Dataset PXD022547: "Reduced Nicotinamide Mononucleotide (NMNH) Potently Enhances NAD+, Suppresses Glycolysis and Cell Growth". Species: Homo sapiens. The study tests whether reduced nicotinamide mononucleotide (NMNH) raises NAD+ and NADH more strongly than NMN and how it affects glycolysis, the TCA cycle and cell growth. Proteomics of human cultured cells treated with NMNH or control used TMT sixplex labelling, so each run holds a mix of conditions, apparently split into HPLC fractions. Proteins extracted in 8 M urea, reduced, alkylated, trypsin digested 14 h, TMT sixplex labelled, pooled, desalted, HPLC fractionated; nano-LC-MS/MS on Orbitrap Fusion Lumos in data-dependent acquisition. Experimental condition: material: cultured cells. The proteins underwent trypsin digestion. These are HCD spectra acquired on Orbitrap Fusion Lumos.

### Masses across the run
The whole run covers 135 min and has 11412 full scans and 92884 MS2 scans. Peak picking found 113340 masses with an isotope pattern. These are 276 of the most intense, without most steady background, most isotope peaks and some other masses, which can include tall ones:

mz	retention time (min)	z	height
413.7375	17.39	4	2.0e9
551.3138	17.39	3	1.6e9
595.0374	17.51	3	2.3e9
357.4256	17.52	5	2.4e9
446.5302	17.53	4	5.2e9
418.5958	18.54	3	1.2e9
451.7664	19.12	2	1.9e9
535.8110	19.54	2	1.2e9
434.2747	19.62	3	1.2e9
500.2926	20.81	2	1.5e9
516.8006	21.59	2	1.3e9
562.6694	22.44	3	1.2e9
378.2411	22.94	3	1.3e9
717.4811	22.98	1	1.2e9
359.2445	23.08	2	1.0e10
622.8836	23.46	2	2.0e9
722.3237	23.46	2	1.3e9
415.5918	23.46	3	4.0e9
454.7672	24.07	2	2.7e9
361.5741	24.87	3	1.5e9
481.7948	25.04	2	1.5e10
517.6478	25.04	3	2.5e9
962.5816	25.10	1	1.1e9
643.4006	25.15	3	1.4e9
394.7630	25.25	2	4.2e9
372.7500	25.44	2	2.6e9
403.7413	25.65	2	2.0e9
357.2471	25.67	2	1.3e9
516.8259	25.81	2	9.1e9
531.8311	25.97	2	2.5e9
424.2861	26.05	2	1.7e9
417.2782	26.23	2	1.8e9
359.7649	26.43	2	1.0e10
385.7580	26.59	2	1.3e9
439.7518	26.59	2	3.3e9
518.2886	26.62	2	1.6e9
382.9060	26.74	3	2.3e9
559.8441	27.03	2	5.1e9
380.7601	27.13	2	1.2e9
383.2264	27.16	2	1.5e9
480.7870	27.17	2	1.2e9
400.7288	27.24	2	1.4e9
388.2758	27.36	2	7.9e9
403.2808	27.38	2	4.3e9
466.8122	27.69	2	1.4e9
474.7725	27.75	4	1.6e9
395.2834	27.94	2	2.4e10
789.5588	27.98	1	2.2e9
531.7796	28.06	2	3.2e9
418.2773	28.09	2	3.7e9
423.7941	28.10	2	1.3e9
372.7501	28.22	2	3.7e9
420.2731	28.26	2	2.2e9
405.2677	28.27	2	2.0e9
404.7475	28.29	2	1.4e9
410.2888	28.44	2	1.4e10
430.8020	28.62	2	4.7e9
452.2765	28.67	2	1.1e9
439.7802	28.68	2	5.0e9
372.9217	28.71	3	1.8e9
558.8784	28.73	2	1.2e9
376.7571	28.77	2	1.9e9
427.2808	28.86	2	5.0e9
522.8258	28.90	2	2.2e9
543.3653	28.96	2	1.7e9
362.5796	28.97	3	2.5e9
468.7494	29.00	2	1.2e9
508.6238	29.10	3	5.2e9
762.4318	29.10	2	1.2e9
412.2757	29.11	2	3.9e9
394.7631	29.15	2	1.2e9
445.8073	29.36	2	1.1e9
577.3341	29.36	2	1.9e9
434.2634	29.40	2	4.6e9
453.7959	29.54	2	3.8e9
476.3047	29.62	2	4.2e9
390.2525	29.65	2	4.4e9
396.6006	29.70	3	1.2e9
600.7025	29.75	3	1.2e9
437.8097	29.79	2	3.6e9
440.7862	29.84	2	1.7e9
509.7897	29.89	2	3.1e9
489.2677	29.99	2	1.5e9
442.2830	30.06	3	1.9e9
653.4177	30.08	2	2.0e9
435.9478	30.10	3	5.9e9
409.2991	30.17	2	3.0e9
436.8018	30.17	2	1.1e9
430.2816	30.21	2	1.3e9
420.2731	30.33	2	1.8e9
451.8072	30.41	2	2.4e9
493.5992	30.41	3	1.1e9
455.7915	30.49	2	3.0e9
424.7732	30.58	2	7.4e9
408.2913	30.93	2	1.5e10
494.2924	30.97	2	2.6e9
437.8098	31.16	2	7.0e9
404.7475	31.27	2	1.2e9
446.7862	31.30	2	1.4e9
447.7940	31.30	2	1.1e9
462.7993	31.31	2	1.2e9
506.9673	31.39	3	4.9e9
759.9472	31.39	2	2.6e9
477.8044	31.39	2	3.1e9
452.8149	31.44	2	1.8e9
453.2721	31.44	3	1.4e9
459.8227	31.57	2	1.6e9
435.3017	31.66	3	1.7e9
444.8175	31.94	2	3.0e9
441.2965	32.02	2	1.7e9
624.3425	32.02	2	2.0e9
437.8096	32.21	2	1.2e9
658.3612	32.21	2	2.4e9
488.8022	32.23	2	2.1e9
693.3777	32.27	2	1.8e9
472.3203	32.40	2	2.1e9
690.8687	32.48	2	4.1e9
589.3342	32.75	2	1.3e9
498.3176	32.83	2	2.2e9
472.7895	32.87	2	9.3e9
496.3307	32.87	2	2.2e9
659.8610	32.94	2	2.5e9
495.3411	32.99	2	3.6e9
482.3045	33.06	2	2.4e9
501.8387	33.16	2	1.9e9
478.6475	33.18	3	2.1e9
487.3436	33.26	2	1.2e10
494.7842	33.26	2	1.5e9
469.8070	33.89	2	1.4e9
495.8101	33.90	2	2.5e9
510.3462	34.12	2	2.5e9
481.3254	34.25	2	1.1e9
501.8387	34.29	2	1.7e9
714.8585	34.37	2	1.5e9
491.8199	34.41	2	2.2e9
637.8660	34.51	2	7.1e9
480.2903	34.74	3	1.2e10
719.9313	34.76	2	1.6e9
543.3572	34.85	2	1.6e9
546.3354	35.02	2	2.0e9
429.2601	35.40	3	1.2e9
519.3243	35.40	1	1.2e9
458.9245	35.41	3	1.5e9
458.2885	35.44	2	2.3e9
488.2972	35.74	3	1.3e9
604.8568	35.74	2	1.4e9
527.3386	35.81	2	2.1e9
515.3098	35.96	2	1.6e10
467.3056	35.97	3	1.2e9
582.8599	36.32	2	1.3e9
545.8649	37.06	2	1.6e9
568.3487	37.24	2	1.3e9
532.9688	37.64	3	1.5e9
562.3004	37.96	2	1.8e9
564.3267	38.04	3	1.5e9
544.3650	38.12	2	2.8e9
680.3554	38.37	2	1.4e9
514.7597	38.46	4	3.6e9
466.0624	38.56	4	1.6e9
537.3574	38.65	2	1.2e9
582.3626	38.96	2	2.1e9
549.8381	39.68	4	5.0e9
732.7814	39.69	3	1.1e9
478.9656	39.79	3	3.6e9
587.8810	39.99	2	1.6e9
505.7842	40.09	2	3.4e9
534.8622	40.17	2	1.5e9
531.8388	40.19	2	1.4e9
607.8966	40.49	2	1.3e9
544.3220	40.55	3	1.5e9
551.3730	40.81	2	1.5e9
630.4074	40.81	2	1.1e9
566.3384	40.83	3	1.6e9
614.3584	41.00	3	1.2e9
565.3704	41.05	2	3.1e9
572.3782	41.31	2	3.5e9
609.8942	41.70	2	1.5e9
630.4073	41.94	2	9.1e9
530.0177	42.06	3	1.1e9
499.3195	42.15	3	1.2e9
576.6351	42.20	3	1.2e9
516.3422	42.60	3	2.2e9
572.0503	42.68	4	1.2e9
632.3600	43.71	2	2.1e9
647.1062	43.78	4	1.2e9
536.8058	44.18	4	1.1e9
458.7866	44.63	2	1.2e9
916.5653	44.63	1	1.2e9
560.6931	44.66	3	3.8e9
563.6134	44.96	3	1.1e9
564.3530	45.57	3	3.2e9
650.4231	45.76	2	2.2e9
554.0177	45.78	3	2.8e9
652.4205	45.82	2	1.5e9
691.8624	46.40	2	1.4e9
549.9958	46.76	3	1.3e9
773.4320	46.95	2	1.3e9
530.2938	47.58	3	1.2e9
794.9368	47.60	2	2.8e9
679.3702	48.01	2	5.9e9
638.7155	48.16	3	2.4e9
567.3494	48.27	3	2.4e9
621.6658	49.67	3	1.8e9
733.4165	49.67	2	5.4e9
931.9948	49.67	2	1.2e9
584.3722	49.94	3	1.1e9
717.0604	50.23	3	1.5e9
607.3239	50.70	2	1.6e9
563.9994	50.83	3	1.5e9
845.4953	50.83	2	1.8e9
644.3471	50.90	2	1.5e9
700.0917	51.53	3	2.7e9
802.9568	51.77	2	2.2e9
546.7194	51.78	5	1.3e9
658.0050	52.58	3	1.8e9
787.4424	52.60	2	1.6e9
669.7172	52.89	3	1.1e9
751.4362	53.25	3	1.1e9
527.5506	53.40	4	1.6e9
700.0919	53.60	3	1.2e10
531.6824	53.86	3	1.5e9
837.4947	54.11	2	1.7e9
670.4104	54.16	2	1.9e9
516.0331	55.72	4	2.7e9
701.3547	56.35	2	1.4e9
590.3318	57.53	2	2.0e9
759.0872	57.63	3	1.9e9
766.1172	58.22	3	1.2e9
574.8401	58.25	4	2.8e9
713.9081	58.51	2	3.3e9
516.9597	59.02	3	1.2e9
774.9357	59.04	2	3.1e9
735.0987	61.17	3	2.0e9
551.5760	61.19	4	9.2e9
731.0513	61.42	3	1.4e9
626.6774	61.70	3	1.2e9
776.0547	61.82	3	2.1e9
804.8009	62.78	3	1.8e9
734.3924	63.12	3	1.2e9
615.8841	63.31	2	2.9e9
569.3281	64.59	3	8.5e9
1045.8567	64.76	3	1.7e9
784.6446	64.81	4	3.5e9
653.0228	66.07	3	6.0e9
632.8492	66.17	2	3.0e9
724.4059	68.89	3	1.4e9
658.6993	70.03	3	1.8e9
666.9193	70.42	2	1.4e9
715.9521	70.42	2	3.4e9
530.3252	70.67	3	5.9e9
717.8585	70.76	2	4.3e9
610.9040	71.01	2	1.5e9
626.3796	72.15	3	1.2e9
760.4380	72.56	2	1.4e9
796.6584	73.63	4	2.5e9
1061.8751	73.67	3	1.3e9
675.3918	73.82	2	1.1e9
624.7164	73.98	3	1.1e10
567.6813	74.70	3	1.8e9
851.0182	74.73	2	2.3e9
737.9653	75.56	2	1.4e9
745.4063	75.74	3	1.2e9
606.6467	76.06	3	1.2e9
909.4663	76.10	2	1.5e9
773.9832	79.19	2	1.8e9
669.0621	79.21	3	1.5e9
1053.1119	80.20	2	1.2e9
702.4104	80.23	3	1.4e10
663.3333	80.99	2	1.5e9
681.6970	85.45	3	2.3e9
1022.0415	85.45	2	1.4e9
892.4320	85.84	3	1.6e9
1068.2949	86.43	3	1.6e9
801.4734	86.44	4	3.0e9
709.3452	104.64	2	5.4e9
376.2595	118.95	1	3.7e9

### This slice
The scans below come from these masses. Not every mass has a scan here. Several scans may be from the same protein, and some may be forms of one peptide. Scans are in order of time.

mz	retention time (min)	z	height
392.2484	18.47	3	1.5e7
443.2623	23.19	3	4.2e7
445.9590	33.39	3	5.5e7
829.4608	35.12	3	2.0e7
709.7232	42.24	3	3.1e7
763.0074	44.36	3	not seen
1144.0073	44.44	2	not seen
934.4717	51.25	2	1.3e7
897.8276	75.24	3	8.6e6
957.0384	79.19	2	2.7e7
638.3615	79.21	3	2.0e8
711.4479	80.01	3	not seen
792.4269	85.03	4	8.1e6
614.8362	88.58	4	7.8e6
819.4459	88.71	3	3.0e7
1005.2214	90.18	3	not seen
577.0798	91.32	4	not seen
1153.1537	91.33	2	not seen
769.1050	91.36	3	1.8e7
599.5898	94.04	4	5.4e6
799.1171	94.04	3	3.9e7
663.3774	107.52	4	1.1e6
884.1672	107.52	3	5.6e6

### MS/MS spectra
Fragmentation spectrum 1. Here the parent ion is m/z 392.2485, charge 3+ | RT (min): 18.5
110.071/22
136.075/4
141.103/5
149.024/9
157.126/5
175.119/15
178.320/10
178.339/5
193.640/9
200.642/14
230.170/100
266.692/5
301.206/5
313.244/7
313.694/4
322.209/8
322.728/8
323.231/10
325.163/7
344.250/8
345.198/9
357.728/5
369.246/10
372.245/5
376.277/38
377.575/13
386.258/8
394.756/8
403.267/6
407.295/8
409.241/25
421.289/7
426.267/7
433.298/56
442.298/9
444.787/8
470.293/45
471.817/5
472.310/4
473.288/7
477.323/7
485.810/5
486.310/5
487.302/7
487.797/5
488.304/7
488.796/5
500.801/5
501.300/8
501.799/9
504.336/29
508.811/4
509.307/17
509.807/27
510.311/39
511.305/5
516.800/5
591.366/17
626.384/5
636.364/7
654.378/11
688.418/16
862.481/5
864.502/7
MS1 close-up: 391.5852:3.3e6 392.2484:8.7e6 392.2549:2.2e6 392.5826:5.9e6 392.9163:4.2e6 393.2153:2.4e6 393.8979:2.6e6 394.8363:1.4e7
Peaks accounted for: y1 +K[TMT6plex] = 376.277 | y2 +G = 433.298 | y3 +A = 504.336 | y4 +S = 591.366 | y5 +P = 688.418 | b1++ +[TMT6plex]-R = 193.640 | b2-NH3 = 470.293 | b4-NH3 = 654.378 | whole tag = 230.170
Proposed sequence: [TMT6plex]-RTPSAGK[TMT6plex] [near certain]

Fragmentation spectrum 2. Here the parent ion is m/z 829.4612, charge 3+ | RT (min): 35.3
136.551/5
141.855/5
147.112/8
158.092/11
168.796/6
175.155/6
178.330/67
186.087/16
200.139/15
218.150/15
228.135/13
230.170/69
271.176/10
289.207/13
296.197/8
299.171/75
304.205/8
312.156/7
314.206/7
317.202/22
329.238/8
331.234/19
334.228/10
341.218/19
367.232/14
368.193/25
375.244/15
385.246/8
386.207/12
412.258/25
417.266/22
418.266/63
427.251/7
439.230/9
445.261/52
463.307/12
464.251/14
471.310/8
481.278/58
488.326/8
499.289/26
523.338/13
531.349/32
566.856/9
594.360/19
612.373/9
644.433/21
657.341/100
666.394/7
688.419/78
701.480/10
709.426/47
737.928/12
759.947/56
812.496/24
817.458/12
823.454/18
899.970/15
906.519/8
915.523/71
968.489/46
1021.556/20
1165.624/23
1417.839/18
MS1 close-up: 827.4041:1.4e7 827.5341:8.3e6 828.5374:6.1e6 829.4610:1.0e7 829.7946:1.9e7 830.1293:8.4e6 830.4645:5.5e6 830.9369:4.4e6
Peaks accounted for: y2 +SK[TMT6plex] = 463.307 | y4 +PQ = 688.419 | y5++ +K[TMT6plex] = 523.338 | y6++ +S = 566.856 | y9 +PTS = 1417.839 | y9++ = 709.426 | y10++ +T = 759.947 | y11++ +D = 817.458 | y13++ +PV = 915.523 | y15++ +PD = 1021.556 | b1 +[TMT6plex]-S = 317.202 | b2 +Q = 445.261 | b4 +PD = 657.341 | b7 +PVD = 968.489 | b13++ = 899.970 | y13-H2O++ = 906.519 | b2-H2O = 427.251 | a1 = 289.207 | a2 = 417.266 | p-H2O+++ = 823.454 | int. DPV = 312.156 | whole tag = 230.170
Proposed sequence: [TMT6plex]-SQPDPVDTPTSSK[TMT6plex]PQSK[TMT6plex] [near certain]

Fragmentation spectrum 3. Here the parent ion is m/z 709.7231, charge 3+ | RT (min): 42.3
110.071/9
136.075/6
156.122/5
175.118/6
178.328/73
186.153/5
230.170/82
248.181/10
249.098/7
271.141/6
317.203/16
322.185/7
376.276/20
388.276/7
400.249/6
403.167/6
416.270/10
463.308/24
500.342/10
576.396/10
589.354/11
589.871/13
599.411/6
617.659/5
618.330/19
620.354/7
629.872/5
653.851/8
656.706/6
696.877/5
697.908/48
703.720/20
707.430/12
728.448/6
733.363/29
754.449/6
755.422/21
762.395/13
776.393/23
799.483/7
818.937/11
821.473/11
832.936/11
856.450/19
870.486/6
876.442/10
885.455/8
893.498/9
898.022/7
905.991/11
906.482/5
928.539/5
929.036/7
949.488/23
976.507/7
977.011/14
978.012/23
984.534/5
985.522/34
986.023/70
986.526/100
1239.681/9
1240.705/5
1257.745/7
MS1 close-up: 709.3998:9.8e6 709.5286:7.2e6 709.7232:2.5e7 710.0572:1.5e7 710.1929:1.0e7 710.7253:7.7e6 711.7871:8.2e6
Peaks accounted for: y1 +K[TMT6plex] = 376.276 | y2 +S = 463.308 | y3 +I = 576.396 | y4 +M = 707.430 | y5 +N = 821.473 | y6++ +K[TMT6plex] = 589.871 | y8++ +SE = 697.908 | y9++ +D = 755.422 | y11++ +SD = 856.450 | y12++ +V = 905.991 | b1 +[TMT6plex]-S = 317.203 | b2 +V = 416.270 | b4 +SD = 618.330 | b5 +D = 733.363 | b8++ +SEK[TMT6plex] = 653.851 | b10++ +NM = 776.393 | b11++ +I = 832.936 | b12++ +S = 876.442 | a2 = 388.276 | p-H2O+++ = 703.720 | whole tag = 230.170
Proposed sequence: [TMT6plex]-SVSDDSEK[TMT6plex]NMISK[TMT6plex] [near certain]

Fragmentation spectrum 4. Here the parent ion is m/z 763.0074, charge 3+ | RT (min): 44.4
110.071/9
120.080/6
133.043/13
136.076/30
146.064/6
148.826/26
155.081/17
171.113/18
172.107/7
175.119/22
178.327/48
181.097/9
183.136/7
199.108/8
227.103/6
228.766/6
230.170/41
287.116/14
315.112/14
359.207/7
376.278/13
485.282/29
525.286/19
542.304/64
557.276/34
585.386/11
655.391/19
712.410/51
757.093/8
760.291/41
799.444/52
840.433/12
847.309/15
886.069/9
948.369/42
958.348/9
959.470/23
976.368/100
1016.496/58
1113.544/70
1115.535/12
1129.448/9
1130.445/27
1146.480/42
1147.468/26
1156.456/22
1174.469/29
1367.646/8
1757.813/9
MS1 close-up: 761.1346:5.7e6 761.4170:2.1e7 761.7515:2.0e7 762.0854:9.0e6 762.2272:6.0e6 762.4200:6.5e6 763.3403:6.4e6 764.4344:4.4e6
Peaks accounted for: y1 +R = 175.119 | y5 = 485.282 | y6 +G = 542.304 | y7 +L = 655.391 | y8 +G = 712.410 | y9 +S = 799.444 | y10 +C[Carbamidomethyl] = 959.470 | y11 +G = 1016.496 | y12 +P = 1113.544 | y12++ = 557.276 | b6 = 760.291 | b8 +SE = 976.368 | b10 +PT = 1174.469 | b8-H2O = 958.348 | b10-H2O = 1156.456 | a1 = 146.064 | a8 = 948.369 | a10 = 1146.480 | int. PG = 155.081 | int. GL = 171.113 | int. PT-H2O = 181.097 | int. PT = 199.108 | int. EP = 227.103 | int. PGC[Carbamidomethyl] = 315.112 | immonium C(cam) = 133.043
Proposed sequence: [Acetyl]-MEERGDSEPTPGC[Carbamidomethyl]SGLGPGGVR [near certain]

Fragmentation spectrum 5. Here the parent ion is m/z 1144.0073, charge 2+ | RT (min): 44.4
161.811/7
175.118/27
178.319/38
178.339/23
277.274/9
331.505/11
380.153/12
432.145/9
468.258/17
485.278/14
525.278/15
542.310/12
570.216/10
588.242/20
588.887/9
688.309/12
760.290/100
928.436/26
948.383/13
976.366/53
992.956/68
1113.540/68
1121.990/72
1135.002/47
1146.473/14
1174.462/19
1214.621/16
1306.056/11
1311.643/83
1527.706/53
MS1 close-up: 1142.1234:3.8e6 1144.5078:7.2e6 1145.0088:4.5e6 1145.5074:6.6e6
The same neutral mass as scan 4, in a different charge state and at about the same time. The peaks in common include that scan's b6, b8, b10, y1, y5 and y12.
Peaks accounted for: y1 +R = 175.118 | y5 = 485.278 | y12 = 1113.540 | y14 +PT = 1311.643 | y16 +SE = 1527.706 | y19++ +RGD = 928.436 | y20++ +E = 992.956 | b3 +[Acetyl]-MEE = 432.145 | b4 +R = 588.242 | b6 +GD = 760.290 | b8 +SE = 976.366 | b10 +PT = 1174.462 | y5-NH3 = 468.258 | y6-NH3 = 525.278 | a10 = 1146.473 | p-H2O++ = 1135.002
Proposed sequence: [Acetyl]-MEERGDSEPTPGC[Carbamidomethyl]SGLGPGGVR [very likely]

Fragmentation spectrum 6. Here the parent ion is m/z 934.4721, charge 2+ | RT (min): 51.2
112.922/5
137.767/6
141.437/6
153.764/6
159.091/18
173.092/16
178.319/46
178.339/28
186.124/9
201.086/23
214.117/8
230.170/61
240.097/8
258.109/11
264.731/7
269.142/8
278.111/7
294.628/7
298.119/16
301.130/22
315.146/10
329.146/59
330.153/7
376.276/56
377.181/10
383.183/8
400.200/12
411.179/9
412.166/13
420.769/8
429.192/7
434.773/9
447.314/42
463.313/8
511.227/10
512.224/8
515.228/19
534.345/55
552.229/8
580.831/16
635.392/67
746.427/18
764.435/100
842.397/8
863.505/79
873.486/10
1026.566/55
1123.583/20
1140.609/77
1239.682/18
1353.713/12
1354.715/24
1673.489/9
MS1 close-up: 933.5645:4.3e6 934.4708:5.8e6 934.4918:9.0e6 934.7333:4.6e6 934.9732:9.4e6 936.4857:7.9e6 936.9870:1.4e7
Peaks accounted for: y1 +K[TMT6plex] = 376.276 | y2 +A = 447.314 | y3 +S = 534.345 | y4 +T = 635.392 | y5 +E = 764.435 | y6 +V = 863.505 | y7 +Y = 1026.566 | y8 +N = 1140.609 | y9 +V = 1239.682 | y10 +N = 1353.713 | b2 +AE = 201.086 | b3 +Q = 329.146 | b4 +W = 515.228 | y5-H2O = 746.427 | y8-NH3 = 1123.583 | a2 = 173.092 | int. NV-CO = 186.124 | int. NV = 214.117 | int. EQ-H2O = 240.097 | int. EQ = 258.109 | int. NY = 278.111 | int. WN = 301.130 | int. QW = 315.146 | int. VNY = 377.181 | int. WNV = 400.200 | immonium W = 159.091 | whole tag = 230.170
Proposed sequence: AEQWNVNYVETSAK[TMT6plex] [near certain]

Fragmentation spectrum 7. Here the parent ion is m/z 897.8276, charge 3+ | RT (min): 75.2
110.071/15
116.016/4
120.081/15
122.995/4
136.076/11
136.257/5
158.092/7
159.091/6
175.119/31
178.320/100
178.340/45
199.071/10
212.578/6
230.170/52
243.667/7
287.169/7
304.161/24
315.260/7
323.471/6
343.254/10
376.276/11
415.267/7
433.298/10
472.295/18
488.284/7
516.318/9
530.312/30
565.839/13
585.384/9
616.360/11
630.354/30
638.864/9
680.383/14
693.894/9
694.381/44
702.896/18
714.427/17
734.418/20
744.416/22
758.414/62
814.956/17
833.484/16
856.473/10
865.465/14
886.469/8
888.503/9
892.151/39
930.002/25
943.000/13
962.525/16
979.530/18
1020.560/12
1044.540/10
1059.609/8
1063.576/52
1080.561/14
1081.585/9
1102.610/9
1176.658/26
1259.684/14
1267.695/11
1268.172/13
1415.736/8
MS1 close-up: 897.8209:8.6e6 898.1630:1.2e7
Peaks accounted for: y1 +R = 175.119 | y2 +E = 304.161 | y4 +LA = 488.284 | y6 +FV = 734.418 | y7 +V = 833.484 | y8 +E = 962.525 | y9 +T = 1063.576 | y10 +I = 1176.658 | b3++ +[TMT6plex]-QNK[TMT6plex] = 415.267 | b5 +TE = 1059.609 | b5++ = 530.312 | b6++ +A = 565.839 | b7 +E = 1259.684 | b7++ = 630.354 | b8++ +Q = 694.381 | b9++ +Q = 758.414 | b10++ +I = 814.956 | b11++ +T = 865.465 | b12++ +E = 930.002 | b13++ +V = 979.530 | b15++ +FV = 1102.610 | y1-NH3 = 158.092 | y12-NH3 = 1415.736 | b11-H2O++ = 856.473 | b14-NH3++ = 1044.540 | p-NH3+++ = 892.151 | immonium F = 120.081 | whole tag = 230.170
Proposed sequence: [TMT6plex]-QNK[TMT6plex]TEAEQQITEVFVLAER [near certain]

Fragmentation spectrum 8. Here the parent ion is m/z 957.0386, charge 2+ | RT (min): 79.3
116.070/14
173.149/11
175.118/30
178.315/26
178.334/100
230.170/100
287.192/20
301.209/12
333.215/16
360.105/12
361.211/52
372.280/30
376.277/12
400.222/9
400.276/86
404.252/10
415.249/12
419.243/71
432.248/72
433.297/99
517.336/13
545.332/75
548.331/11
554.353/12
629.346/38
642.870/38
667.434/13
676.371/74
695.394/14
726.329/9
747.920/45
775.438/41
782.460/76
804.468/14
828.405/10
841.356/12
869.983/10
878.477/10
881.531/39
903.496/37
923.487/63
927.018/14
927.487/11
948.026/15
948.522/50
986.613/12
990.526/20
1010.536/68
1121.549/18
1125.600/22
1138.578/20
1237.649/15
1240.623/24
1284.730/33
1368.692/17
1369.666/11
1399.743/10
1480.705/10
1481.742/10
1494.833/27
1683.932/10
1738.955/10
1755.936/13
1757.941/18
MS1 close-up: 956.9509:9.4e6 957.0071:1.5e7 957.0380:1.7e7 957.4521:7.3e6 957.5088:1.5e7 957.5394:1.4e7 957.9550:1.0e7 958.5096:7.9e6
Peaks accounted for: y1 +R = 175.118 | y3 +LM = 419.243 | y6 +FFD = 828.405 | y8 +K[TMT6plex]V = 1284.730 | y8++ = 642.870 | b1 +[TMT6plex]-A = 301.209 | b2 +N = 415.249 | b4 +VD = 629.346 | b5 +K[TMT6plex] = 986.613 | b9 = 1494.833 | b9++ = 747.920 | b10++ +L = 804.468 | b11 +M = 1738.955 | b11++ = 869.983 | p-H2O++ = 948.026 | p-NH3++ = 948.522 | whole tag = 230.170
Proposed sequence: [TMT6plex]-ANVDK[TMT6plex]VFFDLMR [near certain]
Likely also present: [TMT6plex]-MAIMVQSPMFDGK[TMT6plex]/2 at m/z 957.01, with y1 = 376.277 | b2 = 432.248 | y2 = 433.297 | b3 = 545.332 | b4 = 676.371 | y4 = 695.394 | b5 = 775.438 | b6 = 903.496 | y6 = 923.487 | b7 = 990.526 | y8 = 1138.578 | y9 = 1237.649 | y10 = 1368.692

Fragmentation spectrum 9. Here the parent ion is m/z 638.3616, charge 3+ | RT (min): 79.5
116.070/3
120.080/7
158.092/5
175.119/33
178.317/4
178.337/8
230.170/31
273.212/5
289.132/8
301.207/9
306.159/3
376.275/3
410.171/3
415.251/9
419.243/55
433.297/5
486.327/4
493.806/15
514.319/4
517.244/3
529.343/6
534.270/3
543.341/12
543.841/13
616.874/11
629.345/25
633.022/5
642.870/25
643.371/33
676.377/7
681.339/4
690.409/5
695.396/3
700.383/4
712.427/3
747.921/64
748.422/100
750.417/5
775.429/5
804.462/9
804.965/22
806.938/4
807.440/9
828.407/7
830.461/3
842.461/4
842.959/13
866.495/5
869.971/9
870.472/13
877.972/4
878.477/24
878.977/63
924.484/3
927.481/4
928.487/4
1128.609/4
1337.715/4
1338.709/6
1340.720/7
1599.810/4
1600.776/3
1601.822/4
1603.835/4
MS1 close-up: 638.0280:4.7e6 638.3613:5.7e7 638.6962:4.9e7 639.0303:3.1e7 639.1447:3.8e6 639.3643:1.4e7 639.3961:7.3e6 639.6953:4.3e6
The same neutral mass as scan 8, in a different charge state and at about the same time. Shared peaks include that scan's b2, b4, b9++, b10++, y1, y3, y6 and y8++.
Peaks accounted for: y1 +R = 175.119 | y2 +M = 306.159 | y3 +L = 419.243 | y4 +D = 534.270 | y5 +F = 681.339 | y6 +F = 828.407 | y7 +V = 927.481 | y8++ +K[TMT6plex] = 642.870 | y9++ +D = 700.383 | y11++ +NV = 806.938 | b1 +[TMT6plex]-A = 301.207 | b2 +N = 415.251 | b3 +V = 514.319 | b4 +D = 629.345 | b5++ +K[TMT6plex] = 493.806 | b6++ +V = 543.341 | b7++ +F = 616.874 | b8++ +F = 690.409 | b9++ +D = 747.921 | b10++ +L = 804.462 | y1-NH3 = 158.092 | y2-NH3 = 289.132 | y4-NH3 = 517.244 | a1 = 273.212 | a3 = 486.327 | int. FFD = 410.171 | immonium F = 120.080 | whole tag = 230.170 | b6++ 13C = 543.841 | y8++ 13C = 643.371 | b9++ 13C = 748.422
Proposed sequence: [TMT6plex]-ANVDK[TMT6plex]VFFDLMR [near certain]

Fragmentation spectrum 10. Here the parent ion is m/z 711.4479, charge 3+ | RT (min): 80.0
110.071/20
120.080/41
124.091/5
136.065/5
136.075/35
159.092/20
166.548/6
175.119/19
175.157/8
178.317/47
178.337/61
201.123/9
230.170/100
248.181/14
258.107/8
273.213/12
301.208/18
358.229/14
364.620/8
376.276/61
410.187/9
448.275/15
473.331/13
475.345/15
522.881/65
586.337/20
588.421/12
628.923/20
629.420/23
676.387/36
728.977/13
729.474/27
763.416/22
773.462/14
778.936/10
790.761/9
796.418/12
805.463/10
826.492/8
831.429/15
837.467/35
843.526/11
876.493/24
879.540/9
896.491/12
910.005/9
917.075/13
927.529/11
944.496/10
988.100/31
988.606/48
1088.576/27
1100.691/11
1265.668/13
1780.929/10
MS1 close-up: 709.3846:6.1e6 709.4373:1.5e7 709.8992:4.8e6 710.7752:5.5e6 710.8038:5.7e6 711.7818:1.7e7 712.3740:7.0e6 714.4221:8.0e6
Peaks accounted for: y1 +K[TMT6plex] = 376.276 | y2 +V = 475.345 | y3 +I = 588.421 | y5++ +VK[TMT6plex] = 522.881 | y7++ +PD = 628.923 | y9++ +SL = 728.977 | b1 +[TMT6plex]-A = 301.208 | b2 +F = 448.275 | b4 +LD = 676.387 | b5 +S = 763.416 | b6 +L = 876.493 | b8 +PD = 1088.576 | a1 = 273.213 | immonium F = 120.080 | whole tag = 230.170 | y7++ 13C = 629.420
Proposed sequence: [TMT6plex]-AFLDSLPDVK[TMT6plex]IVK[TMT6plex] [near certain]

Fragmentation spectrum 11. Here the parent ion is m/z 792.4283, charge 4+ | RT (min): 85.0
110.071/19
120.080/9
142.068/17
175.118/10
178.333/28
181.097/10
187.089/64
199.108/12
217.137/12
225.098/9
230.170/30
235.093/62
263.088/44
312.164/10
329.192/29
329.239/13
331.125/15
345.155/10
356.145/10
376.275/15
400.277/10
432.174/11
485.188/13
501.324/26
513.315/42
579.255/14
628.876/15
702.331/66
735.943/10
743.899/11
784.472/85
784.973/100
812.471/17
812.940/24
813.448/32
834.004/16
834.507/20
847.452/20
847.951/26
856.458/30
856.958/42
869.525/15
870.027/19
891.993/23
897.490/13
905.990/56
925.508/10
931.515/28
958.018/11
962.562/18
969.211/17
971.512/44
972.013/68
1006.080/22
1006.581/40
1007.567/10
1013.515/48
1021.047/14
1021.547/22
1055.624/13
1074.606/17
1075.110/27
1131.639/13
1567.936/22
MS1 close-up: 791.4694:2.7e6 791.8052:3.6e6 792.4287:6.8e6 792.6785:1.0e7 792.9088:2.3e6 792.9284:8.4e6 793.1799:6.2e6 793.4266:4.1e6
Peaks accounted for: y1 +R = 175.118 | y3 +PG = 329.192 | y5 +AI = 513.315 | y10++ = 628.876 | y12++ +TL = 735.943 | y13 +P = 1567.936 | y13++ = 784.472 | y14++ +V = 834.004 | y15++ +A = 869.525 | y16++ +W = 962.562 | y17++ +S = 1006.080 | y18++ +H = 1074.606 | y23+++ = 897.490 | b2 +MM = 263.088 | b20+++ = 813.448 | y3-NH3 = 312.164 | a2 = 235.093 | int. SQD = 331.125 | int. SWA = 345.155 | int. TSQD = 432.174 | immonium H = 110.071 | whole tag = 230.170 | y13++ 13C = 784.973 | y14++ 13C = 834.507 | y15++ 13C = 870.027 | y17++ 13C = 1006.581 | y18++ 13C = 1075.110
Proposed sequence: MMITSQDVLHSWAVPTLGLK[TMT6plex]TDAIPGR [near certain]

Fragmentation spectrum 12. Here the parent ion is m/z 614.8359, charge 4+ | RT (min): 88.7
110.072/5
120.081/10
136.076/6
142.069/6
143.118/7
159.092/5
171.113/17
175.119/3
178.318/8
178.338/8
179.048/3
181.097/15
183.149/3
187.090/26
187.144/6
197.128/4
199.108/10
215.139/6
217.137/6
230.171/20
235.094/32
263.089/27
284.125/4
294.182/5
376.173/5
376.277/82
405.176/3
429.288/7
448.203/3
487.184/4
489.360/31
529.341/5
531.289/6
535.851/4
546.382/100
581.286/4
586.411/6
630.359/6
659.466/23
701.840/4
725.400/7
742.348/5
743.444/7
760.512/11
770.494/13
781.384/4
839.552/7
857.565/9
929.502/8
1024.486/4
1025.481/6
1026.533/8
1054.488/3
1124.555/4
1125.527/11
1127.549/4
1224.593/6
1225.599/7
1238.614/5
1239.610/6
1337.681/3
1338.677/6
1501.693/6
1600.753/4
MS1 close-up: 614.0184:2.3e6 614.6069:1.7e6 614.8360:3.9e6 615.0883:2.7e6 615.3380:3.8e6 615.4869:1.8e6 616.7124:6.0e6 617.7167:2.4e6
Relative to scan 11, the neutral mass is about 710.37 Da lighter. Shared peaks include that scan's b2. Moved by the same mass, divided by the ion's charge: that scan's y13 to 857.565 (y6 here), y13++ to 429.288 (y6++ here).
Peaks accounted for: y1 +K[TMT6plex] = 376.277 | y2 +L = 489.360 | y3 +G = 546.382 | y4 +L = 659.466 | y5 +T = 760.512 | y6 +P = 857.565 | y6++ = 429.288 | b2 +MM = 263.089 | b3 +I = 376.173 | y6-H2O = 839.552 | a2 = 235.094 | int. AV-CO = 143.118 | int. AV = 171.113 | int. PT-H2O = 181.097 | int. IT-CO = 187.144 | int. VP = 197.128 | int. PT = 199.108 | int. IT = 215.139 | immonium H = 110.072 | immonium W = 159.092 | whole tag = 230.171
Proposed sequence: MMITSQDVLHSWAVPTLGLK[TMT6plex] [very likely]

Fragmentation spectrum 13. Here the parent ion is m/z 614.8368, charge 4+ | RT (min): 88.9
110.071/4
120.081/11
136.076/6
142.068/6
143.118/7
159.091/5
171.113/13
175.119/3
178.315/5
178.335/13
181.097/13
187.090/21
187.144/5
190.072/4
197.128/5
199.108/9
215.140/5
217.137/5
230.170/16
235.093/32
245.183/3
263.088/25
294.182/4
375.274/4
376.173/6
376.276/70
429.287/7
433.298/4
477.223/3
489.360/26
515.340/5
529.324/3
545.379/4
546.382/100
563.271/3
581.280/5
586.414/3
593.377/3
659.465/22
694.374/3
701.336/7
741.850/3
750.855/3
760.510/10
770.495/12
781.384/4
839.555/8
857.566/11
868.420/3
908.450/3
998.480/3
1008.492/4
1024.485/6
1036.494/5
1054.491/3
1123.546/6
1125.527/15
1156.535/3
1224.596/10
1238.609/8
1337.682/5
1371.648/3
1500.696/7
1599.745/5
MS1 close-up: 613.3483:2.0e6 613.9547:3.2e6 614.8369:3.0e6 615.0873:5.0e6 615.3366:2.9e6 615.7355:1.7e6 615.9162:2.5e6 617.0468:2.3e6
The same precursor as scan 12 and at about the same time. The peaks in common include scan 12's b3, y1, y2, y3, y4, y5, y6 and y6++.
Peaks accounted for: y1 +K[TMT6plex] = 376.276 | y2 +L = 489.360 | y2++ = 245.183 | y3 +G = 546.382 | y4 +L = 659.465 | y5 +T = 760.510 | y6 +P = 857.566 | y6++ = 429.287 | b2 +MM = 263.088 | b3 +I = 376.173 | b4 +T = 477.223 | b13 = 1500.696 | b13++ = 750.855 | y6-H2O = 839.555 | b13-H2O++ = 741.850 | a2 = 235.093 | int. AV-CO = 143.118 | int. AV = 171.113 | int. PT-H2O = 181.097 | int. IT-CO = 187.144 | int. VP = 197.128 | int. PT = 199.108 | int. IT = 215.140 | immonium H = 110.071 | immonium W = 159.091 | whole tag = 230.170
Proposed sequence: MMITSQDVLHSWAVPTLGLK[TMT6plex] [near certain]

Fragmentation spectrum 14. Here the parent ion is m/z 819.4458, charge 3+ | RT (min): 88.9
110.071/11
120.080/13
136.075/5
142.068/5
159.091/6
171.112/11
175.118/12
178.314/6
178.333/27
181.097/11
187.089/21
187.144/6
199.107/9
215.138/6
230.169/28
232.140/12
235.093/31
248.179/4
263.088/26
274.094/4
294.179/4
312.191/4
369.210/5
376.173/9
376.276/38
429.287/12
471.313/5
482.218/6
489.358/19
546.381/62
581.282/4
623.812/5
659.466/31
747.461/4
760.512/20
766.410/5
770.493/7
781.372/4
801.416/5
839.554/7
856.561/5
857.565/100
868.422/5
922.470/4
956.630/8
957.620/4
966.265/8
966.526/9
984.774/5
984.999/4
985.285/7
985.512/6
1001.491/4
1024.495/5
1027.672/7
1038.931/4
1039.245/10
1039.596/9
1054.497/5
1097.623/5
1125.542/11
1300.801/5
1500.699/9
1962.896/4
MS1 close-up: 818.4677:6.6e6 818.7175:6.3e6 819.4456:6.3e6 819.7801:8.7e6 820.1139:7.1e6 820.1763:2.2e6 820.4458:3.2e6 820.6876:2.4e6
The same neutral mass as scan 12, in a different charge state and at about the same time. The peaks in common include scan 12's b3, y1, y2, y3, y4, y5, y6 and y6++.
Peaks accounted for: y1 +K[TMT6plex] = 376.276 | y2 +L = 489.358 | y3 +G = 546.381 | y4 +L = 659.466 | y5 +T = 760.512 | y6 +P = 857.565 | y6++ = 429.287 | y7 +V = 956.630 | y8 +A = 1027.672 | y18++ = 1097.623 | b2 +MM = 263.088 | b3 +I = 376.173 | b13 = 1500.699 | y6-H2O = 839.554 | a2 = 235.093 | int. AV = 171.112 | int. PT-H2O = 181.097 | int. IT-CO = 187.144 | int. PT = 199.107 | int. IT = 215.138 | int. PTL-H2O = 294.179 | int. PTL = 312.191 | int. HSWA = 482.218 | immonium H = 110.071 | immonium W = 159.091 | whole tag = 230.169
Proposed sequence: MMITSQDVLHSWAVPTLGLK[TMT6plex] [near certain]

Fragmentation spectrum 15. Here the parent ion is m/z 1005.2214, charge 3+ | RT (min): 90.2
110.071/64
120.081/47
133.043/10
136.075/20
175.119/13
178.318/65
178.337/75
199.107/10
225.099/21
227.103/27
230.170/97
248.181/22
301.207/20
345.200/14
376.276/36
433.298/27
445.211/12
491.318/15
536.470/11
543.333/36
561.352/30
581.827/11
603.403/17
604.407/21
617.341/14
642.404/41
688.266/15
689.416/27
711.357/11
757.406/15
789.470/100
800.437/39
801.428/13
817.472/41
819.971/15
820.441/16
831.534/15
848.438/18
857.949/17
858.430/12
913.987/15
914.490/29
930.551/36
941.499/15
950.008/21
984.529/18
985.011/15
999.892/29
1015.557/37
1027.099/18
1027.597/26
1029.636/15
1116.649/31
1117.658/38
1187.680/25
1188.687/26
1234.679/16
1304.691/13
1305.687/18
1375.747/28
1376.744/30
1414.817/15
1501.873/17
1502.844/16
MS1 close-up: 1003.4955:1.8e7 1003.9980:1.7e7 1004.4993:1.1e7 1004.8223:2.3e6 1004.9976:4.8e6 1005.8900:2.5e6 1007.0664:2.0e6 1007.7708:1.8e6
Peaks accounted for: y1 +K[TMT6plex] = 376.276 | y2 +G = 433.298 | y3 +Q = 561.352 | y4 +Q = 689.416 | y5 +Q = 817.472 | y6 +L = 930.551 | y7 +V = 1029.636 | y8 +S = 1116.649 | y9 +A = 1187.680 | y11 +NL = 1414.817 | y12 +S = 1501.873 | y13++ +H = 819.971 | b1 +[TMT6plex]-A = 301.207 | b3 +LE = 543.333 | b4 +V = 642.404 | b5 +F = 789.470 | b7 +PE = 1015.557 | b10 +FAA = 1304.691 | b11 +A = 1375.747 | b13++ +HS = 800.437 | b15++ +NL = 913.987 | b14-H2O++ = 848.438 | int. PE-CO = 199.107 | int. HS = 225.099 | int. PE = 227.103 | int. PEFA = 445.211 | immonium H = 110.071 | immonium F = 120.081 | whole tag = 230.170 | b15++ 13C = 914.490 | y8 13C = 1117.658 | y9 13C = 1188.687 | b10 13C = 1305.687 | b11 13C = 1376.744
Proposed sequence: [TMT6plex]-ALEVFPEFAAAHSNLASVLQQQGK[TMT6plex] [near certain]

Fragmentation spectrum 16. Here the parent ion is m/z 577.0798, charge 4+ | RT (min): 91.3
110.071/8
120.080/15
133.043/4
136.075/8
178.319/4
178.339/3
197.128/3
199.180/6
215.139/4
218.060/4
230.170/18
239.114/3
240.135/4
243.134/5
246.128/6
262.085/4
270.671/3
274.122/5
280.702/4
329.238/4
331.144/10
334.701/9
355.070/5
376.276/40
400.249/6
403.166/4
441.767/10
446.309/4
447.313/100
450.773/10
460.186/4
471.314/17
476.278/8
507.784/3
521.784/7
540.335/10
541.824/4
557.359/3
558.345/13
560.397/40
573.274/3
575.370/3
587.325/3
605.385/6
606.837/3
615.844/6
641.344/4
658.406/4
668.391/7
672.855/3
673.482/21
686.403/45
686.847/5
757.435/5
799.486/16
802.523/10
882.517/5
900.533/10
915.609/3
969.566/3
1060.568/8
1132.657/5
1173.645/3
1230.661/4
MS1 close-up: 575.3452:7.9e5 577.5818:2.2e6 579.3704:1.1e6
Peaks accounted for: y1 +K[TMT6plex] = 376.276 | y2 +A = 447.313 | y3 +I = 560.397 | y3++ = 280.702 | y4 +L = 673.482 | y5 +E = 802.523 | y6 +L = 915.609 | y8 +GC[Carbamidomethyl] = 1132.657 | b1 +[TMT6plex]-V = 329.238 | b3 +AA = 471.314 | b4 +S = 558.345 | b5 +Q = 686.403 | b6 +L = 799.486 | b7 +T = 900.533 | b8 +C[Carbamidomethyl] = 1060.568 | b9 +L = 1173.645 | b10 +G = 1230.661 | b4-H2O = 540.335 | b5-H2O = 668.391 | b7-H2O = 882.517 | a5 = 658.406 | int. LT-H2O = 197.128 | int. LT = 215.139 | int. GC[Carbamidomethyl] = 218.060 | int. LE = 243.134 | int. C[Carbamidomethyl]L-CO = 246.128 | int. TC[Carbamidomethyl] = 262.085 | int. C[Carbamidomethyl]L = 274.122 | int. C[Carbamidomethyl]LG = 331.144 | int. C[Carbamidomethyl]LE = 403.166 | int. GC[Carbamidomethyl]LE = 460.186 | immonium C(cam) = 133.043 | whole tag = 230.170
Proposed sequence: [TMT6plex]-VAASQLTC[Carbamidomethyl]LGC[Carbamidomethyl]LELIAK[TMT6plex] [near certain]

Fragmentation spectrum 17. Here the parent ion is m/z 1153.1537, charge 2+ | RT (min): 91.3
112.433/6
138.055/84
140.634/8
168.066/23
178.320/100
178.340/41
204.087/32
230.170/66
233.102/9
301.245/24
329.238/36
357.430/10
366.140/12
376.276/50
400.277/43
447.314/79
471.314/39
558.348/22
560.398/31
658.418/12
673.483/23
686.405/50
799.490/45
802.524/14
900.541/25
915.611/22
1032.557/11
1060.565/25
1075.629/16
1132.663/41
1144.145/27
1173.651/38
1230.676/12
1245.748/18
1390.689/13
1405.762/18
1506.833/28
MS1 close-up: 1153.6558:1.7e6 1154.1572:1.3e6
The same neutral mass as scan 16, at another charge and at about the same time. Recurring here: that scan's b10, y1, y2, y3, y4, y5, y6 and y8.
Peaks accounted for: y1 +K[TMT6plex] = 376.276 | y2 +A = 447.314 | y3 +I = 560.398 | y4 +L = 673.483 | y5 +E = 802.524 | y6 +L = 915.611 | y8 +GC[Carbamidomethyl] = 1132.663 | y9 +L = 1245.748 | y11 +TC[Carbamidomethyl] = 1506.833 | b1 +[TMT6plex]-V = 329.238 | b2 +A = 400.277 | b3 +A = 471.314 | b4 +S = 558.348 | b5 +Q = 686.405 | b6 +L = 799.490 | b7 +T = 900.541 | b8 +C[Carbamidomethyl] = 1060.565 | b9 +L = 1173.651 | b10 +G = 1230.676 | a1 = 301.245 | p-H2O++ = 1144.145 | whole tag = 230.170
Proposed sequence: [TMT6plex]-VAASQLTC[Carbamidomethyl]LGC[Carbamidomethyl]LELIAK[TMT6plex] [near certain]

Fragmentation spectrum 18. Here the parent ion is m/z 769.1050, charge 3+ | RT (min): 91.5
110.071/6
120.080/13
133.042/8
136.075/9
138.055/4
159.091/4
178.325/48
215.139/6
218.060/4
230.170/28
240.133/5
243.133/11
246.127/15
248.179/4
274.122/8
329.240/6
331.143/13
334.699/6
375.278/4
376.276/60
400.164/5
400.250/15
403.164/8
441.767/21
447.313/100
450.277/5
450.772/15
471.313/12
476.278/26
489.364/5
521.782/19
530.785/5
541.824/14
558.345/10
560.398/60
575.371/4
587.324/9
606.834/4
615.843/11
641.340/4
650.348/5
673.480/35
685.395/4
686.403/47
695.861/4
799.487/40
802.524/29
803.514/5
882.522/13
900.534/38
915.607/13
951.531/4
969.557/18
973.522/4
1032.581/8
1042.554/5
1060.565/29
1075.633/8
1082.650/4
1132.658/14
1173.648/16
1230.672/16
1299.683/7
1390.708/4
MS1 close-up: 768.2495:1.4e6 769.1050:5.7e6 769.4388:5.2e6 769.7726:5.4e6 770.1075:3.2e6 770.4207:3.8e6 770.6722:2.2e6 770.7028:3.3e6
The same neutral mass as scan 17, in a different charge state and at about the same time. Shared peaks include that scan's b10, y1, y2, y3, y4, y5, y6 and y8.
Peaks accounted for: y1 +K[TMT6plex] = 376.276 | y2 +A = 447.313 | y3 +I = 560.398 | y4 +L = 673.480 | y5 +E = 802.524 | y6 +L = 915.607 | y7 +C[Carbamidomethyl] = 1075.633 | y8 +G = 1132.658 | b1 +[TMT6plex]-V = 329.240 | b3 +AA = 471.313 | b4 +S = 558.345 | b5 +Q = 686.403 | b6 +L = 799.487 | b7 +T = 900.534 | b8 +C[Carbamidomethyl] = 1060.565 | b9 +L = 1173.648 | b10 +G = 1230.672 | b11 +C[Carbamidomethyl] = 1390.708 | b7-H2O = 882.522 | b8-H2O = 1042.554 | int. LT = 215.139 | int. GC[Carbamidomethyl] = 218.060 | int. LE = 243.133 | int. C[Carbamidomethyl]L-CO = 246.127 | int. C[Carbamidomethyl]L = 274.122 | int. C[Carbamidomethyl]LG = 331.143 | int. C[Carbamidomethyl]LE = 403.164 | immonium C(cam) = 133.042 | whole tag = 230.170
Proposed sequence: [TMT6plex]-VAASQLTC[Carbamidomethyl]LGC[Carbamidomethyl]LELIAK[TMT6plex] [near certain]

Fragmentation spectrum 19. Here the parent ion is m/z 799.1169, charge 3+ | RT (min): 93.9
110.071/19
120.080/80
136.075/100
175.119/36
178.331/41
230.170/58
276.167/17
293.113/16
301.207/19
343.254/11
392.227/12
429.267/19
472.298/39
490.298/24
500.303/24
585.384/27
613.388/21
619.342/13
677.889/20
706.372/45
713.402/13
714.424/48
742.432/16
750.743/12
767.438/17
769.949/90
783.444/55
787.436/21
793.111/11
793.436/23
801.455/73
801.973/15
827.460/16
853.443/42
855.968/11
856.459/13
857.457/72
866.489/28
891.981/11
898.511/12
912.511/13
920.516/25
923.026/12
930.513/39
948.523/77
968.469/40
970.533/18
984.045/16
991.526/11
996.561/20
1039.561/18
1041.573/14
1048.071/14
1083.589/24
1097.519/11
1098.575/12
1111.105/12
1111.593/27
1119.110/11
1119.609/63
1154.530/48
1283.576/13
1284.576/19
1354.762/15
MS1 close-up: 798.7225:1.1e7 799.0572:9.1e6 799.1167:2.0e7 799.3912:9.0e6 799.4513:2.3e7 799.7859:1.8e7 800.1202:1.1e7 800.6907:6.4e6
Peaks accounted for: y1 +R = 175.119 | y2 +T = 276.167 | y9 = 1354.762 | y9++ = 677.889 | y10++ +A = 713.402 | y11++ +L = 769.949 | y12++ +D = 827.460 | y13++ +E = 891.981 | y14++ +L = 948.523 | y15++ +A = 984.045 | y16++ +Q = 1048.071 | b1 +[TMT6plex]-A = 301.207 | b2 +Q = 429.267 | b3 +A = 500.303 | b4 +L = 613.388 | b5 +E = 742.432 | b6 +D = 857.457 | b7 +L = 970.533 | b8 +A = 1041.573 | b11++ +GFK[TMT6plex] = 801.973 | b12++ +E = 866.489 | b13++ +L = 923.026 | b14++ +F = 996.561 | b16++ +QT = 1111.105 | y16-NH3++ = 1039.561 | p-H2O+++ = 793.111 | p-NH3+++ = 793.436 | immonium F = 120.080 | whole tag = 230.170
Proposed sequence: [TMT6plex]-AQALEDLAGFK[TMT6plex]ELFQTR [near certain]

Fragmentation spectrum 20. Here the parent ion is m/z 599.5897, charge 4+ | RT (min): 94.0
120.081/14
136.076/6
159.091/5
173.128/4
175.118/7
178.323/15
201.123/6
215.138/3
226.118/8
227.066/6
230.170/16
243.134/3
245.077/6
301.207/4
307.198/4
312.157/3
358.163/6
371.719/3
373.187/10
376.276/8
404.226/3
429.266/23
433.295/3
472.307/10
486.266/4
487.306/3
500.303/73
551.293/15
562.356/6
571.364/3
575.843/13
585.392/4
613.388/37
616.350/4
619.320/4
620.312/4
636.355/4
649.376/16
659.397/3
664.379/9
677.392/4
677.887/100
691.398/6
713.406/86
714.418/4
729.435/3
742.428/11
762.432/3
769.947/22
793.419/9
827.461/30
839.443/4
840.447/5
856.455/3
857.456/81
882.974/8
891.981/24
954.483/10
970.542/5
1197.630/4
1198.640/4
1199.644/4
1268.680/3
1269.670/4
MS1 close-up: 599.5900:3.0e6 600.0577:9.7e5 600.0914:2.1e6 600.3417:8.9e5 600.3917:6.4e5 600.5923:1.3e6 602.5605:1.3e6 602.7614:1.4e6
Same neutral mass as scan 19, in a different charge state and at about the same time. The peaks in common include that scan's b6, b7, y1, y9++, y10++, y11++, y12++ and y13++.
Peaks accounted for: y1 +R = 175.118 | y3 +QT = 404.226 | y4 +F = 551.293 | y5 +L = 664.379 | y6 +E = 793.419 | y7++ +K[TMT6plex] = 575.843 | y8++ +F = 649.376 | y9++ +G = 677.887 | y10++ +A = 713.406 | y11++ +L = 769.947 | y12++ +D = 827.461 | y13++ +E = 891.981 | b1 +[TMT6plex]-A = 301.207 | b2 +Q = 429.266 | b3 +A = 500.303 | b4 +L = 613.388 | b5 +E = 742.428 | b6 +D = 857.456 | b7 +L = 970.542 | y13-H2O++ = 882.974 | b6-H2O = 839.443 | a3 = 472.307 | a4 = 585.392 | int. LE-CO = 215.138 | int. ED-H2O = 227.066 | int. LE = 243.134 | int. ED = 245.077 | int. LED = 358.163 | int. K[TMT6plex]E = 487.306 | int. GFK[TMT6plex] = 562.356 | int. GFK[TMT6plex]E = 691.398 | immonium F = 120.081 | whole tag = 230.170
Proposed sequence: [TMT6plex]-AQALEDLAGFK[TMT6plex]ELFQTR [near certain]

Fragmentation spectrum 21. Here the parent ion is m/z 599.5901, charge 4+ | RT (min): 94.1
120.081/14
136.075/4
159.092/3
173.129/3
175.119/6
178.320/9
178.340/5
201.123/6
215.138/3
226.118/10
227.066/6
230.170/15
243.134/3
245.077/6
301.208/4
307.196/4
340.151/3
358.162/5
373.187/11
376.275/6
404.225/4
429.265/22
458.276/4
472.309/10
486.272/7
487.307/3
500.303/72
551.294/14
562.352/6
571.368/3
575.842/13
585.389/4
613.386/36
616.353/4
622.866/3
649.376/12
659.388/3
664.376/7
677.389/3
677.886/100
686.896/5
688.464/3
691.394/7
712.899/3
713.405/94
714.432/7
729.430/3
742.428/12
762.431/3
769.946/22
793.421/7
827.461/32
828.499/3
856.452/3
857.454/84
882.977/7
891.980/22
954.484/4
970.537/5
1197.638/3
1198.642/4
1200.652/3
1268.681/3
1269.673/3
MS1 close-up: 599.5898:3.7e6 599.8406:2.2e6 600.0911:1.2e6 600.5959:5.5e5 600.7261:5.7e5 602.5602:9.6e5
The same precursor as scan 20 and at about the same time. Recurring here: that scan's y6, y7++, y8++, y9++, y10++, y11++, y12++ and y13++.
Peaks accounted for: y1 +R = 175.119 | y3 +QT = 404.225 | y4 +F = 551.294 | y5 +L = 664.376 | y6 +E = 793.421 | y7++ +K[TMT6plex] = 575.842 | y8++ +F = 649.376 | y9++ +G = 677.886 | y10++ +A = 713.405 | y11++ +L = 769.946 | y12++ +D = 827.461 | y13++ +E = 891.980 | b1 +[TMT6plex]-A = 301.208 | b2 +Q = 429.265 | b3 +A = 500.303 | b4 +L = 613.386 | b5 +E = 742.428 | b6 +D = 857.454 | b7 +L = 970.537 | y13-H2O++ = 882.977 | a3 = 472.309 | a4 = 585.389 | a5 = 714.432 | int. LE-CO = 215.138 | int. ED-H2O = 227.066 | int. LE = 243.134 | int. ED = 245.077 | int. LED-H2O = 340.151 | int. LED = 358.162 | int. K[TMT6plex]E = 487.307 | int. GFK[TMT6plex] = 562.352 | int. GFK[TMT6plex]E = 691.394 | immonium F = 120.081 | whole tag = 230.170
Proposed sequence: [TMT6plex]-AQALEDLAGFK[TMT6plex]ELFQTR [near certain]

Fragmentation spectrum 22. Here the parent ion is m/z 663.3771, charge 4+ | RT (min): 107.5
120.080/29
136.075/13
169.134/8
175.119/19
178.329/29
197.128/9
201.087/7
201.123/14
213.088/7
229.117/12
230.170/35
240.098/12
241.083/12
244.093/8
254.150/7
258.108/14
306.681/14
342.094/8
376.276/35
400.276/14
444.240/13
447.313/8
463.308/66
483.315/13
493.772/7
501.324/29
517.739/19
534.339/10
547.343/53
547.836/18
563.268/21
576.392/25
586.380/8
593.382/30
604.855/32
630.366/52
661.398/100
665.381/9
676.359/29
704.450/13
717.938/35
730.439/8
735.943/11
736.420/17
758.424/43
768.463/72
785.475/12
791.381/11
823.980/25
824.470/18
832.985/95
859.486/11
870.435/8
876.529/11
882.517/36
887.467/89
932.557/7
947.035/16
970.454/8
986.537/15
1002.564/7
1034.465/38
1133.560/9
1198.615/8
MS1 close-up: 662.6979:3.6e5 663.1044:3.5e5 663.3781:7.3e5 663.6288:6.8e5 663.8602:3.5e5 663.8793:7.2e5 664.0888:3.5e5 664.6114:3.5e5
Peaks accounted for: y1 +R = 175.119 | y4 +VLF = 534.339 | y5 +M = 665.381 | y6 +A = 736.420 | y7++ +K[TMT6plex] = 547.343 | y8++ +D = 604.855 | y9++ +L = 661.398 | y10++ +I = 717.938 | y11++ +T = 768.463 | y12++ +E = 832.985 | y13++ +V = 882.517 | y14++ +E = 947.035 | b2 +[TMT6plex]-GL = 400.276 | b3 +T = 501.324 | b4 +E = 630.366 | b5 +Q = 758.424 | b6 +E = 887.467 | b7 +V = 986.537 | y12-H2O++ = 823.980 | y12-NH3++ = 824.470 | y15-NH3++ = 1002.564 | b3-H2O = 483.315 | b6-NH3 = 870.435 | b9-H2O = 1198.615 | int. EV-CO = 201.123 | int. EV = 229.117 | int. EQ-H2O = 240.098 | int. EQ = 258.108 | int. LDK[TMT6plex] = 586.380 | immonium F = 120.080 | whole tag = 230.170
Proposed sequence: [TMT6plex]-GLTEQEVETILDK[TMT6plex]AMVLFR [near certain]

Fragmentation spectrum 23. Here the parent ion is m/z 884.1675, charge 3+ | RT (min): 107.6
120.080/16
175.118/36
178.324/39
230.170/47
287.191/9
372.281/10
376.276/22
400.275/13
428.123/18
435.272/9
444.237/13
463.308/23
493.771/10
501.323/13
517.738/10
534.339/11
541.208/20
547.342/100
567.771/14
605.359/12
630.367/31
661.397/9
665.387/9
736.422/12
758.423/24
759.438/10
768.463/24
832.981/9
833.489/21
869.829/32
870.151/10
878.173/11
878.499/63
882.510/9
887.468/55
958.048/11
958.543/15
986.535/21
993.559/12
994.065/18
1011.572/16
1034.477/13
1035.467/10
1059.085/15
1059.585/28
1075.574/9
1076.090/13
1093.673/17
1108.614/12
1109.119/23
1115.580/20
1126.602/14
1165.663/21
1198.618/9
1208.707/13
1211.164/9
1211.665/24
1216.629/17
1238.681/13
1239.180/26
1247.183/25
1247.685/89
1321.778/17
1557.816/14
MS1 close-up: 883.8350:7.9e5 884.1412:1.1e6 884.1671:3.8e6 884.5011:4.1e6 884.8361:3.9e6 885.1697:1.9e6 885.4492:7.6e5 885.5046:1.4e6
Same neutral mass as scan 22, in a different charge state and at about the same time. Recurring here: scan 22's y4, y5, y6, y7++, y9++, y11++, y12++ and y13++.
Peaks accounted for: y1 +R = 175.118 | y3 +LF = 435.272 | y4 +V = 534.339 | y5 +M = 665.387 | y6 +A = 736.422 | y7 +K[TMT6plex] = 1093.673 | y7++ = 547.342 | y8 +D = 1208.707 | y9 +L = 1321.778 | y9++ = 661.397 | y11++ +TI = 768.463 | y12++ +E = 832.981 | y13++ +V = 882.510 | y16++ +EQE = 1075.574 | b1 +[TMT6plex]-G = 287.191 | b2 +L = 400.275 | b3 +T = 501.323 | b4 +E = 630.367 | b5 +Q = 758.423 | b6 +E = 887.468 | b7 +V = 986.535 | b8 +E = 1115.580 | b9 +T = 1216.629 | b12 +ILD = 1557.816 | b13++ +K[TMT6plex] = 958.048 | b14++ +A = 993.559 | b15++ +M = 1059.085 | b16++ +V = 1108.614 | b18++ +LF = 1238.681 | b9-H2O = 1198.618 | a2 = 372.281 | a7 = 958.543 | p-H2O+++ = 878.173 | p-NH3+++ = 878.499 | immonium F = 120.080 | whole tag = 230.170 | b14++ 13C = 994.065 | b15++ 13C = 1059.585 | b16++ 13C = 1109.119 | b18++ 13C = 1239.180
Proposed sequence: [TMT6plex]-GLTEQEVETILDK[TMT6plex]AMVLFR [near certain]

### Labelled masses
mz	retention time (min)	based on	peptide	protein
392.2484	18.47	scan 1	[TMT6plex]-RTPSAGK[TMT6plex]	MKI67
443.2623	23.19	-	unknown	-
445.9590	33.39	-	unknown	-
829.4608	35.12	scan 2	[TMT6plex]-SQPDPVDTPTSSK[TMT6plex]PQSK[TMT6plex]	MKI67
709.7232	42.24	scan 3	[TMT6plex]-SVSDDSEK[TMT6plex]NMISK[TMT6plex]	CUL3
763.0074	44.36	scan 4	[Acetyl]-MEERGDSEPTPGC[Carbamidomethyl]SGLGPGGVR	TSEN15
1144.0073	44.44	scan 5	[Acetyl]-MEERGDSEPTPGC[Carbamidomethyl]SGLGPGGVR	TSEN15
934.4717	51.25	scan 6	AEQWNVNYVETSAK[TMT6plex]	RALA
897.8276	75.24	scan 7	[TMT6plex]-QNK[TMT6plex]TEAEQQITEVFVLAER	MKI67
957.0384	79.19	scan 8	[TMT6plex]-ANVDK[TMT6plex]VFFDLMR	RALA (or a close relative)
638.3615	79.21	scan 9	[TMT6plex]-ANVDK[TMT6plex]VFFDLMR	RALA (or a close relative)
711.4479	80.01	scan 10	[TMT6plex]-AFLDSLPDVK[TMT6plex]IVK[TMT6plex]	OGT
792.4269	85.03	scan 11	MMITSQDVLHSWAVPTLGLK[TMT6plex]TDAIPGR	MT-CO2
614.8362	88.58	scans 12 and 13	MMITSQDVLHSWAVPTLGLK[TMT6plex]	MT-CO2
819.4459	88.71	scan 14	MMITSQDVLHSWAVPTLGLK[TMT6plex]	MT-CO2
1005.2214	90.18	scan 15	[TMT6plex]-ALEVFPEFAAAHSNLASVLQQQGK[TMT6plex]	OGT
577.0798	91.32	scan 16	[TMT6plex]-VAASQLTC[Carbamidomethyl]LGC[Carbamidomethyl]LELIAK[TMT6plex]	OGT
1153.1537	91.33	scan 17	[TMT6plex]-VAASQLTC[Carbamidomethyl]LGC[Carbamidomethyl]LELIAK[TMT6plex]	OGT
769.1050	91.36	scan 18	[TMT6plex]-VAASQLTC[Carbamidomethyl]LGC[Carbamidomethyl]LELIAK[TMT6plex]	OGT
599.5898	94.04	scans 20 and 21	[TMT6plex]-AQALEDLAGFK[TMT6plex]ELFQTR	MKI67
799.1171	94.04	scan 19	[TMT6plex]-AQALEDLAGFK[TMT6plex]ELFQTR	MKI67
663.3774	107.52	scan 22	[TMT6plex]-GLTEQEVETILDK[TMT6plex]AMVLFR	CUL3
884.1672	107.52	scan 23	[TMT6plex]-GLTEQEVETILDK[TMT6plex]AMVLFR	CUL3

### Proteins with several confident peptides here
- Scans 1, 2, 7, 19, 20 and 21: 4 peptides of Proliferation marker protein Ki-67 (MKI67, P46013). These scans cover residues 1496-1512, 1530-1536, 1582-1598 and 3096-3114 of its 3256 residues.
- Scans 3, 22 and 23: 2 peptides of Cullin-3 (CUL3, Q13618). These scans cover residues 402-420 and 445-457 of its 768 residues.
- Scans 6, 8 and 9: 2 peptides of Ras-related protein Ral-A (RALA, P11233). These scans cover residues 146-159 and 162-173 of its 206 residues. 1 of the peptides could also come from a close relative.
- Scans 10, 15, 16, 17 and 18: 3 peptides of UDP-N-acetylglucosamine--peptide N-acetylglucosaminyltransferase 110 kDa subunit (OGT, O15294). These scans cover residues 353-376, 743-755 and 955-971 of its 1046 residues.
- Scans 11, 12, 13 and 14: 2 peptides of Cytochrome c oxidase subunit 2 (MT-CO2, P00403). These scans cover residues 152-178 of its 227 residues.